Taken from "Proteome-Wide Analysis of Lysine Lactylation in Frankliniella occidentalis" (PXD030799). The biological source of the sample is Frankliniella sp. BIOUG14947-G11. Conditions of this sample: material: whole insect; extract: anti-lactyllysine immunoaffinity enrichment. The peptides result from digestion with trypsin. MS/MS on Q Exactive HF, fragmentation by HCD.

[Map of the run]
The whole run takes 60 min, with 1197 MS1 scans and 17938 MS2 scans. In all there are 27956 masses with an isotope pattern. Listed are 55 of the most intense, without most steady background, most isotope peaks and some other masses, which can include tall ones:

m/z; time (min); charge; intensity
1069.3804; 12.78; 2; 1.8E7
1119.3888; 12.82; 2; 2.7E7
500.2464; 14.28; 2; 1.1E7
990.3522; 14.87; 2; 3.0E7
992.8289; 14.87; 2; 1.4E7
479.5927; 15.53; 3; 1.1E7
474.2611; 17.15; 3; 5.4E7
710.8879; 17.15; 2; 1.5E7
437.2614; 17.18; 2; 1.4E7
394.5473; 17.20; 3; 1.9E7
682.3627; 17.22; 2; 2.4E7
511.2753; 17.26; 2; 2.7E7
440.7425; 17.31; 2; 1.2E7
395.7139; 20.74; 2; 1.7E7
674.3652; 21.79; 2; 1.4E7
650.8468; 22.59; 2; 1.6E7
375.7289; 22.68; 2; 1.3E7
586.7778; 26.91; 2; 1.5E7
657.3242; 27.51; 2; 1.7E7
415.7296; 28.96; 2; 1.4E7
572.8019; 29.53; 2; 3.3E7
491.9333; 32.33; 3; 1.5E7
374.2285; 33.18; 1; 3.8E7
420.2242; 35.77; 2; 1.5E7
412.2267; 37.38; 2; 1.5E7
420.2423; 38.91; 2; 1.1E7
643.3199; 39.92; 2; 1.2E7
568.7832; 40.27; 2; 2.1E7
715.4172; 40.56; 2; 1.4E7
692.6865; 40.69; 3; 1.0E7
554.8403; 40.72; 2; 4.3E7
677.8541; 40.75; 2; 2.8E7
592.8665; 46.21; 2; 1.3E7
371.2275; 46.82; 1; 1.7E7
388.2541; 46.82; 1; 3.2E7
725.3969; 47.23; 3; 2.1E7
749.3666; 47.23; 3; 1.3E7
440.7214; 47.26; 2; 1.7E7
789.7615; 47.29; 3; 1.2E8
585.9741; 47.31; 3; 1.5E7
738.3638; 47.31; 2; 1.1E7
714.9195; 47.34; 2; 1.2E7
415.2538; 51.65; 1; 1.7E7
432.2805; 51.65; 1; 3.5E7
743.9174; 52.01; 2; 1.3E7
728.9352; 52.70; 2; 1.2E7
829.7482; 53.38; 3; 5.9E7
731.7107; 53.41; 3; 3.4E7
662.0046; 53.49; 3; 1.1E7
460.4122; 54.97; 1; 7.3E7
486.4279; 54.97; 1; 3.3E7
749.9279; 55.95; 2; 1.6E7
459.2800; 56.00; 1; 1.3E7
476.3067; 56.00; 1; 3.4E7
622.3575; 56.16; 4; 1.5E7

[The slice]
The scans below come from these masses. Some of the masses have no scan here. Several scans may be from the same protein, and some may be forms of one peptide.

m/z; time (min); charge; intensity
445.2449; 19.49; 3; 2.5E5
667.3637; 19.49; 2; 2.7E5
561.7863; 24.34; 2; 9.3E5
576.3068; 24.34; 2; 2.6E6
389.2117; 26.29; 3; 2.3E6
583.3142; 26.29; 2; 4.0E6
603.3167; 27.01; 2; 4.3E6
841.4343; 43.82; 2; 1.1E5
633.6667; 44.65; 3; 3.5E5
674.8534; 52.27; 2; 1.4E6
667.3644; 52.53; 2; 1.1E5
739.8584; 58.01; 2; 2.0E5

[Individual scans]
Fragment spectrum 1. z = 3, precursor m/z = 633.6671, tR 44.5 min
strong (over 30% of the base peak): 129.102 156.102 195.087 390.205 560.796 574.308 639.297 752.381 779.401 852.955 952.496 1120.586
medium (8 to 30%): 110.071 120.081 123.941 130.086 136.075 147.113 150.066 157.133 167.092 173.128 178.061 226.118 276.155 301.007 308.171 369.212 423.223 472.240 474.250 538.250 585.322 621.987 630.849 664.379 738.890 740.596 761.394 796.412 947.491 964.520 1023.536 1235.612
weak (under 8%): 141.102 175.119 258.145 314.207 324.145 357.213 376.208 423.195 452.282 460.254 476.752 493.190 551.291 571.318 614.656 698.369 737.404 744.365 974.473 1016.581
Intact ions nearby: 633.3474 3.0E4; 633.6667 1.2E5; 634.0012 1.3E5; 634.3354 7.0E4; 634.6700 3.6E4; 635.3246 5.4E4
Ion assignments:
m/z 195.087: b2
m/z 560.796: y9^2
m/z 1120.586: y9
m/z 752.381: y6
m/z 639.297: y5
m/z 574.308: b10^2
m/z 852.955: y14^2
m/z 779.401: b7
m/z 952.496: y7
m/z 129.102: y1-18
m/z 390.205: b7^2
m/z 147.113: y1
m/z 167.092: a2
m/z 423.223: y3
m/z 120.081: Imm-F
m/z 130.086: y1-17
m/z 308.171: b3
m/z 474.250: b9^2
m/z 369.212: int PAK[Lactyl]
m/z 738.890: b13^2
m/z 110.071: Imm-H
m/z 1235.612: y10
m/z 796.412: y13^2
m/z 947.491: b9
m/z 630.849: b11^2
m/z 1023.536: y8
m/z 538.250: y4
m/z 761.394: b7-18
m/z 664.379: b6
m/z 276.155: y2
m/z 472.240: int DKLD
m/z 493.190: int TDFE
m/z 698.369: int PAK[Lactyl]ITD
m/z 357.213: int LDK
m/z 423.195: b4
m/z 551.291: b5
m/z 476.752: y7^2
m/z 614.656: y15^3
m/z 314.207: int K[Lactyl]I
m/z 258.145: y2-18
Candidate sequences:
* GHLDKLDPAK[Lactyl]ITDFEK (strong, 90%)
Source protein: ATP synthase subunit alpha (LOC113206634, A0A482JNV8, Frankliniella occidentalis)

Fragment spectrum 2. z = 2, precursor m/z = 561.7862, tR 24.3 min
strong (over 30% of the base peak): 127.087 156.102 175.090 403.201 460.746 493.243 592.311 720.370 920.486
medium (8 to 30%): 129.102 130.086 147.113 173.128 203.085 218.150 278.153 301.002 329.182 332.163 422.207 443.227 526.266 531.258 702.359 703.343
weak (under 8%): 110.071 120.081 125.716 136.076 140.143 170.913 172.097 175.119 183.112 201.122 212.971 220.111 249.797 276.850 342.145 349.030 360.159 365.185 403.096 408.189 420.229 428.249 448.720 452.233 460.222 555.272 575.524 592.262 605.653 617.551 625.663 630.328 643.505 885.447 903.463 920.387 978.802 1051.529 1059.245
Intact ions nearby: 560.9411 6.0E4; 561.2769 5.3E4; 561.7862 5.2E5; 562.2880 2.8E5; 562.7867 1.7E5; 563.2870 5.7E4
Ion assignments:
m/z 920.486: y8
m/z 720.370: y7
m/z 175.090: a2
m/z 592.311: y6
m/z 493.243: y5
m/z 460.746: y8^2
m/z 403.201: b3
m/z 703.343: y7-17
m/z 329.182: int K[Lactyl]Q
m/z 422.207: y4
m/z 526.266: y9^2
m/z 147.113: y1
m/z 203.085: b2
m/z 129.102: y1-18
m/z 702.359: y7-18
m/z 130.086: y1-17
m/z 332.163: int MK[Lactyl]
m/z 278.153: y2
m/z 531.258: b4
m/z 428.249: int K[Lactyl]QV
m/z 452.233: y8-17^2
m/z 630.328: b5
m/z 365.185: y3
m/z 460.222: int MK[Lactyl]Q
m/z 903.463: y8-17
m/z 1051.529: y9
Candidate sequences:
* AMK[Lactyl]QVAGSMK (strong, 90%)
Source protein: ATP synthase subunit alpha (LOC113206634, A0A482JNV8, Frankliniella occidentalis)

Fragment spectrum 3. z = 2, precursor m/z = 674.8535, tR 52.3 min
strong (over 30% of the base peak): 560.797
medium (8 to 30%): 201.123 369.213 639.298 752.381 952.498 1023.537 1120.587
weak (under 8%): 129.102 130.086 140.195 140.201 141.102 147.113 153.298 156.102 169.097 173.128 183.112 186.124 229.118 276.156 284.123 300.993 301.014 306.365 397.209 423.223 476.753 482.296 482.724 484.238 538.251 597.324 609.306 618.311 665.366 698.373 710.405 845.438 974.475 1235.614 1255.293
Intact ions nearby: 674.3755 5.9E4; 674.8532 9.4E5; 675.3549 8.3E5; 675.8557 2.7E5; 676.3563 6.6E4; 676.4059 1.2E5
Relative to scan 1, this peptide measures about 550.29 Da lighter. Recurring here: scan 1's y5, y6, y7, y7^2, y8, y9, y9^2 and y10. Moved by the same mass: that scan's b7 to 229.118 (b2 here), b9 to 397.209 (b4 here).
Ion assignments:
m/z 560.797: y9^2
m/z 1120.587: y9
m/z 752.381: y6
m/z 952.498: y7
m/z 369.213: a4
m/z 1023.537: y8
m/z 639.298: y5
m/z 201.123: a2
m/z 229.118: b2
m/z 169.097: int PA
m/z 423.223: y3
m/z 147.113: y1
m/z 141.102: int PA-28
m/z 482.296: int PAK[Lactyl]I
m/z 538.251: y4
m/z 597.324: b5
m/z 698.373: int PAK[Lactyl]ITD
m/z 130.086: y1-17
m/z 129.102: y1-18
m/z 284.123: int DPA
m/z 1235.614: y10
m/z 618.311: y10^2
m/z 476.753: y7^2
m/z 484.238: int DPAK[Lactyl]
m/z 710.405: b6
m/z 609.306: y10-18^2
m/z 276.156: y2
m/z 397.209: b4
Candidate sequences:
* LDPAK[Lactyl]ITDFEK (strong, 90%)
Source protein: ATP synthase subunit alpha (LOC113206634, A0A482JNV8, Frankliniella occidentalis)

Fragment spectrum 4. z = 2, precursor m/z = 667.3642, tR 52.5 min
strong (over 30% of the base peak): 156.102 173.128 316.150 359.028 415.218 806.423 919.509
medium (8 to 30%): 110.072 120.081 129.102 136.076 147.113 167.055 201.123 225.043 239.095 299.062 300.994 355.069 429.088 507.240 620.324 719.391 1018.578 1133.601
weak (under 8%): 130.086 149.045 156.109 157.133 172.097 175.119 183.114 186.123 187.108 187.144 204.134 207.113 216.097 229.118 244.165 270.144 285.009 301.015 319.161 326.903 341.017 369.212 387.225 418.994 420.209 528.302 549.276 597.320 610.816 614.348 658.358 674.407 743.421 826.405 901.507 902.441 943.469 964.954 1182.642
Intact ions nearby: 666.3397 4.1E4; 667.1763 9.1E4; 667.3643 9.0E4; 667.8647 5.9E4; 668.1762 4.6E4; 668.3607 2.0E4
Ion assignments:
m/z 806.423: y8
m/z 415.218: b3
m/z 316.150: b2
m/z 173.128: a1
m/z 919.509: y9
m/z 1018.578: y10
m/z 507.240: y5
m/z 620.324: y6
m/z 201.123: int LS
m/z 719.391: y7
m/z 129.102: y1-18
m/z 1133.601: y11
m/z 147.113: y1
m/z 187.108: y2-17
m/z 204.134: y2
m/z 387.225: a3
m/z 528.302: b4
m/z 420.209: y4
m/z 658.358: p-18^2
m/z 597.320: b5-18
m/z 130.086: y1-17
m/z 901.507: y9-18
m/z 183.114: int LS-18
m/z 186.123: y2-18
m/z 319.161: y3
Candidate sequences:
* K[Lactyl]DVLSVISTDGK (strong, 90%)
Source protein: ATP synthase subunit alpha (LOC113206634, A0A482JNV8, Frankliniella occidentalis)

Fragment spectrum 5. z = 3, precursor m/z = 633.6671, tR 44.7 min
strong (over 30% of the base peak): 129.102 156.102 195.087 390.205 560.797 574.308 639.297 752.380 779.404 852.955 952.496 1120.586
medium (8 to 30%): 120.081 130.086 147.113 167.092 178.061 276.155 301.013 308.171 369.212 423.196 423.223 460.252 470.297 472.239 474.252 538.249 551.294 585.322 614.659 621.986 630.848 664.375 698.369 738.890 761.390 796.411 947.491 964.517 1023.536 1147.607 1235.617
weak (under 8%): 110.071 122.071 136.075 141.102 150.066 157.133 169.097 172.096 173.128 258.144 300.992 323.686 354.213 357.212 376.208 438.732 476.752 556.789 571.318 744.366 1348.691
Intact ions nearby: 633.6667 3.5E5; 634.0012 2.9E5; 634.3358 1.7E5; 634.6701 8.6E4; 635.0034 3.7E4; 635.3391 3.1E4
Same precursor as scan 1 and at about the same time. Recurring here: scan 1's y7^2, y8, y9, y9^2, y10, y13^2, y14^2 and y15^3.
Ion assignments:
m/z 195.087: b2
m/z 560.797: y9^2
m/z 1120.586: y9
m/z 752.380: y6
m/z 639.297: y5
m/z 574.308: b10^2
m/z 779.404: b7
m/z 952.496: y7
m/z 852.955: y14^2
m/z 390.205: b7^2
m/z 129.102: y1-18
m/z 167.092: a2
m/z 147.113: y1
m/z 423.223: y3
m/z 738.890: b13^2
m/z 1023.536: y8
m/z 130.086: y1-17
m/z 308.171: b3
m/z 796.411: y13^2
m/z 474.252: b9^2
m/z 1235.617: y10
m/z 614.659: y15^3
m/z 538.249: y4
m/z 120.081: Imm-F
m/z 630.848: b11^2
m/z 369.212: int PAK[Lactyl]
m/z 470.297: int LDKL
m/z 947.491: b9
m/z 1147.607: b10
m/z 761.390: b7-18
m/z 276.155: y2
m/z 698.369: int PAK[Lactyl]ITD
m/z 664.375: b6
m/z 472.239: int DKLD
m/z 551.294: b5
m/z 423.196: b4
m/z 357.212: int LDK
m/z 476.752: y7^2
m/z 169.097: int PA
m/z 110.071: Imm-H
m/z 1348.691: y11
m/z 438.732: b8^2
m/z 141.102: int PA-28
m/z 258.144: y2-18
m/z 323.686: b6-18^2
Candidate sequences:
* GHLDKLDPAK[Lactyl]ITDFEK (strong, 90%)
Source protein: ATP synthase subunit alpha (LOC113206634, A0A482JNV8, Frankliniella occidentalis)

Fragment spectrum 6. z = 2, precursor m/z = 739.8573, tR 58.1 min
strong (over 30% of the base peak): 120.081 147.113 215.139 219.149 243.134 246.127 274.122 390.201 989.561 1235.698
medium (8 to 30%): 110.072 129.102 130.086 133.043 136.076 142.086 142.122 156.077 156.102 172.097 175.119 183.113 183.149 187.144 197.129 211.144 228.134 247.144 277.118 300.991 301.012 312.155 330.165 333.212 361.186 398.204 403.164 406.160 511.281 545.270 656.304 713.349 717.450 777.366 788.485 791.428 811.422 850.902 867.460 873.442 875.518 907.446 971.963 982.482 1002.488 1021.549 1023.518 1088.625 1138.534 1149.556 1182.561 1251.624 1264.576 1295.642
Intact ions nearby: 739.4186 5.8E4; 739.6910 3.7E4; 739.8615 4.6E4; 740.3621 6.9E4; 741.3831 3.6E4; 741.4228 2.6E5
Ion assignments:
m/z 215.139: b2
m/z 390.201: int FLE
m/z 120.081: Imm-F
m/z 187.144: a2
m/z 110.072: Imm-H
m/z 312.155: b3-18
m/z 1264.576: y9
m/z 1002.488: y7
m/z 873.442: y6
m/z 156.077: y1
m/z 330.165: b3
m/z 656.304: y5-17
m/z 197.129: b2-18
m/z 545.270: y4
m/z 1149.556: y8
m/z 398.204: y3
Candidate sequences:
* ITDFEK[Lactyl]QFLEH (strong, 90%)
Source protein: ATP synthase subunit alpha (LOC113206634, A0A482JNV8, Frankliniella occidentalis)

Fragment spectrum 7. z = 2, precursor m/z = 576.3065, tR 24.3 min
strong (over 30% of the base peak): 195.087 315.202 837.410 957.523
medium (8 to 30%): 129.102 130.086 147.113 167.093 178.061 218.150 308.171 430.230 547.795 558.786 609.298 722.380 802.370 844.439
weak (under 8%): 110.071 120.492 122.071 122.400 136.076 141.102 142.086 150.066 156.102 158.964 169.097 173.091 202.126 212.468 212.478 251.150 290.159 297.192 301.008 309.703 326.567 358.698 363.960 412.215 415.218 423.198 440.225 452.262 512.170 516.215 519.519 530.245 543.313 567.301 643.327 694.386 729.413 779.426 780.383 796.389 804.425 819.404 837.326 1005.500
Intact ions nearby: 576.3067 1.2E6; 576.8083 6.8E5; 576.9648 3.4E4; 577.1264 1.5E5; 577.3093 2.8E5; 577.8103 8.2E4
Against scan 1, this peptide measures about 747.38 Da lighter. Recurring here: that scan's b2, b3, b4 and y1.
Ion assignments:
m/z 315.202: y3
m/z 195.087: b2
m/z 957.523: y8
m/z 837.410: b7
m/z 147.113: y1
m/z 844.439: y7
m/z 308.171: b3
m/z 167.093: a2
m/z 129.102: y1-18
m/z 609.298: b5
m/z 218.150: y2
m/z 547.795: y9^2
m/z 722.380: b6
m/z 130.086: y1-17
m/z 430.230: y4
m/z 415.218: int LDK[Carboxymethyl]
m/z 729.413: y6
m/z 169.097: int PA
m/z 423.198: b4
m/z 110.071: Imm-H
m/z 543.313: y5
m/z 1005.500: b9
m/z 530.245: int DK[Carboxymethyl]LD
m/z 297.192: y3-18
m/z 290.159: b3-18
m/z 412.215: y4-18
m/z 819.404: b7-18
m/z 141.102: int PA-28
m/z 567.301: p-18^2
m/z 694.386: a6
m/z 251.150: int HL
Candidate sequences:
* GHLDK[Carboxymethyl]LDPAK (moderate, 75%)
Source protein: ATP synthase subunit alpha (LOC113206634, A0A482JNV8, Frankliniella occidentalis), if the peptide is right

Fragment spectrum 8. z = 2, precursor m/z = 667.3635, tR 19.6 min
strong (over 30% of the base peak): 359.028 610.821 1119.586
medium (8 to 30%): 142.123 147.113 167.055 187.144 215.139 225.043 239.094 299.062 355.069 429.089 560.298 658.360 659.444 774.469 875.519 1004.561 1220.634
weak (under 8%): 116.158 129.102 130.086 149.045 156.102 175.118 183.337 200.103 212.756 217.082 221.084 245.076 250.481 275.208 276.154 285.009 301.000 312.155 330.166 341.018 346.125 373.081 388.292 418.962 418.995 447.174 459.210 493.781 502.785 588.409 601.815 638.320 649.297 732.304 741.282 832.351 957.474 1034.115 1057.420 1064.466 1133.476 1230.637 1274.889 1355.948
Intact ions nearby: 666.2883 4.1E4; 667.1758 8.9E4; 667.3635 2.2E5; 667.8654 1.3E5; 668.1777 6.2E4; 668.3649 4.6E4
Ion assignments:
m/z 610.821: y10^2
m/z 1119.586: y9
m/z 187.144: a2
m/z 560.298: y9^2
m/z 1220.634: y10
m/z 215.139: b2
m/z 875.519: y7
m/z 147.113: y1
m/z 1004.561: y8
m/z 774.469: y6
m/z 659.444: y5
m/z 658.360: p-18^2
m/z 601.815: y10-18^2
m/z 129.102: y1-18
m/z 275.208: y2
m/z 330.166: b3
m/z 346.125: int TDE
m/z 502.785: y8^2
m/z 217.082: int TD
m/z 245.076: int DE
m/z 312.155: b3-18
m/z 130.086: y1-17
m/z 493.781: y8-18^2
m/z 459.210: b4
m/z 388.292: y3
m/z 588.409: y4
m/z 447.174: int TDET
Candidate sequences:
* ITDETDAK[Lactyl]LKK (strong, 90%)
Source protein: ATP synthase subunit alpha (LOC113206634, A0A482JNV8, Frankliniella occidentalis)

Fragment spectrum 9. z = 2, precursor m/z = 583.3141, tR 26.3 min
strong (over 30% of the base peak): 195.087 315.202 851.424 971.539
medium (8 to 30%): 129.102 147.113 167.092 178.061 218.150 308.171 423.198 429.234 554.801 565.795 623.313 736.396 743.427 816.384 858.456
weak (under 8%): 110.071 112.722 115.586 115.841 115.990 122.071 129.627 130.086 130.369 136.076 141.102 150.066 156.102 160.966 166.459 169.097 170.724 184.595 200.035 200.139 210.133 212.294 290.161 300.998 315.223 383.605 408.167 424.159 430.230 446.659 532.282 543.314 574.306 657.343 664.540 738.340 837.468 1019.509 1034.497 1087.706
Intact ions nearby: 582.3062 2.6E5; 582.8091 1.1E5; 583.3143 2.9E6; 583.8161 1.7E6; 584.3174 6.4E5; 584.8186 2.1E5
Compared with scan 1, the neutral mass is about 733.37 Da lighter. The peaks in common include that scan's b2, b3, b4 and y1.
Ion assignments:
m/z 315.202: y3
m/z 195.087: b2
m/z 971.539: y8
m/z 851.424: b7
m/z 858.456: y7
m/z 308.171: b3
m/z 147.113: y1
m/z 167.092: a2
m/z 623.313: b5
m/z 218.150: y2
m/z 554.801: y9^2
m/z 743.427: y6
m/z 423.198: b4
m/z 129.102: y1-18
m/z 429.234: int LDK[Lactyl]
m/z 736.396: b6
m/z 130.086: y1-17
m/z 1019.509: b9
m/z 169.097: int PA
m/z 110.071: Imm-H
m/z 141.102: int PA-28
m/z 543.314: y5
m/z 430.230: y4
m/z 290.161: b3-18
m/z 574.306: p-18^2
m/z 200.139: y2-18
Candidate sequences:
* GHLDK[Lactyl]LDPAK (strong, 90%)
Source protein: ATP synthase subunit alpha (LOC113206634, A0A482JNV8, Frankliniella occidentalis)

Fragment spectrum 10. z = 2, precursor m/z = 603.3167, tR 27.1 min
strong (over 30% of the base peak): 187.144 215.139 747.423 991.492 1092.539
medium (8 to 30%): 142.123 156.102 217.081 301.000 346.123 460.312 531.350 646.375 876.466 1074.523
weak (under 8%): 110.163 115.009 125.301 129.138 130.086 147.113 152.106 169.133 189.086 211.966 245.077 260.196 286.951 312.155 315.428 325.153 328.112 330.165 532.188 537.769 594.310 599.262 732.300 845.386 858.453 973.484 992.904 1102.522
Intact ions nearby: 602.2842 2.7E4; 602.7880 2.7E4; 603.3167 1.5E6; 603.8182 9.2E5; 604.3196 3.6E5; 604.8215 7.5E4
Compared with scan 8, this peptide measures about 128.09 Da lighter. Recurring here: scan 8's b2, b3 and y1. Shifted by that mass: scan 8's y3 to 260.196 (y2 here), y4 to 460.312 (y3 here), y5 to 531.350 (y4 here), y6 to 646.375 (y5 here), y7 to 747.423 (y6 here).
Ion assignments:
m/z 991.492: y8
m/z 1092.539: y9
m/z 187.144: a2
m/z 215.139: b2
m/z 747.423: y6
m/z 876.466: y7
m/z 646.375: y5
m/z 531.350: y4
m/z 217.081: int TD
m/z 346.123: int TDE
m/z 460.312: y3
m/z 1074.523: y9-18
m/z 245.077: int DE
m/z 260.196: y2
m/z 147.113: y1
m/z 330.165: b3
m/z 312.155: b3-18
m/z 858.453: y7-18
m/z 973.484: y8-18
m/z 594.310: p-18^2
m/z 130.086: y1-17
m/z 189.086: int TD-28
m/z 328.112: int TDE-18
m/z 537.769: y9-18^2
Candidate sequences:
* ITDETDAK[Lactyl]LK (strong, 90%)
Source protein: ATP synthase subunit alpha (LOC113206634, A0A482JNV8, Frankliniella occidentalis)

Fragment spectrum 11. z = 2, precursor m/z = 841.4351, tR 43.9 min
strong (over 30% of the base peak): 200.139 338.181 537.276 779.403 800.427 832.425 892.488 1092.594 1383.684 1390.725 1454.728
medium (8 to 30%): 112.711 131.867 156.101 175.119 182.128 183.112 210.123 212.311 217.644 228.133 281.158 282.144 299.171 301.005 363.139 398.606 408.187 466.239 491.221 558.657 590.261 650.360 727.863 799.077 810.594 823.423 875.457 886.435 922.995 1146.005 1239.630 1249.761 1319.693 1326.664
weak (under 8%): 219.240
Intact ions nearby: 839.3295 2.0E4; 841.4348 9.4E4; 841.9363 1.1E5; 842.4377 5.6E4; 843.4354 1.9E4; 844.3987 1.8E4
Ion assignments:
m/z 832.425: p-18^2
m/z 779.403: y6
m/z 200.139: a2
m/z 892.488: y7
m/z 537.276: y4
m/z 1454.728: y12
m/z 1092.594: y8
m/z 1383.684: y11
m/z 1390.725: y12-64
m/z 338.181: y2
m/z 228.133: b2
m/z 650.360: y5
m/z 1319.693: y11-64
m/z 299.171: b3
m/z 175.119: y1
m/z 466.239: y3
m/z 1239.630: y9
m/z 282.144: b3-17
m/z 727.863: y12^2
m/z 210.123: b2-18
m/z 590.261: b6
m/z 886.435: b8-17
m/z 281.158: b3-18
m/z 1326.664: y10
m/z 875.457: y7-17
Candidate sequences:
* QVAGSM[Oxidation]K[Lactyl]LELAQYR (strong, 90%)
Source protein: ATP synthase subunit alpha (LOC113206634, A0A482JNV8, Frankliniella occidentalis)

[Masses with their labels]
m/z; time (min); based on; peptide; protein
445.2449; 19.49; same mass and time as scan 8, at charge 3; ITDETDAK[Lactyl]LKK; ATP synthase subunit alpha (A0A482JNV8)
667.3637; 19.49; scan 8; ITDETDAK[Lactyl]LKK; ATP synthase subunit alpha (A0A482JNV8)
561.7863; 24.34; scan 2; AMK[Lactyl]QVAGSMK; ATP synthase subunit alpha (A0A482JNV8)
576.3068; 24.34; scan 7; GHLDK[Carboxymethyl]LDPAK (uncertain); ATP synthase subunit alpha (A0A482JNV8), if the peptide is right
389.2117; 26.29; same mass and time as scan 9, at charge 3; GHLDK[Lactyl]LDPAK; ATP synthase subunit alpha (A0A482JNV8)
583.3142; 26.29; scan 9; GHLDK[Lactyl]LDPAK; ATP synthase subunit alpha (A0A482JNV8)
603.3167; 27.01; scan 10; ITDETDAK[Lactyl]LK; ATP synthase subunit alpha (A0A482JNV8)
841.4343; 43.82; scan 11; QVAGSM[Oxidation]K[Lactyl]LELAQYR; ATP synthase subunit alpha (A0A482JNV8)
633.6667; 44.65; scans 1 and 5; GHLDKLDPAK[Lactyl]ITDFEK; ATP synthase subunit alpha (A0A482JNV8)
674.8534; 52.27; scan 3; LDPAK[Lactyl]ITDFEK; ATP synthase subunit alpha (A0A482JNV8)
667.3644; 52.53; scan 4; K[Lactyl]DVLSVISTDGK; ATP synthase subunit alpha (A0A482JNV8)
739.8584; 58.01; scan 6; ITDFEK[Lactyl]QFLEH; ATP synthase subunit alpha (A0A482JNV8)

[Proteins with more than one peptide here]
- Scans 1, 2, 3, 4, 5, 6, 8, 9, 10 and 11: 9 peptides of ATP synthase subunit alpha (LOC113206634, A0A482JNV8, Frankliniella occidentalis). These scans cover residues 423-439, 492-512 and 518-540 of its 554 residues. Scan 7 may belong here too.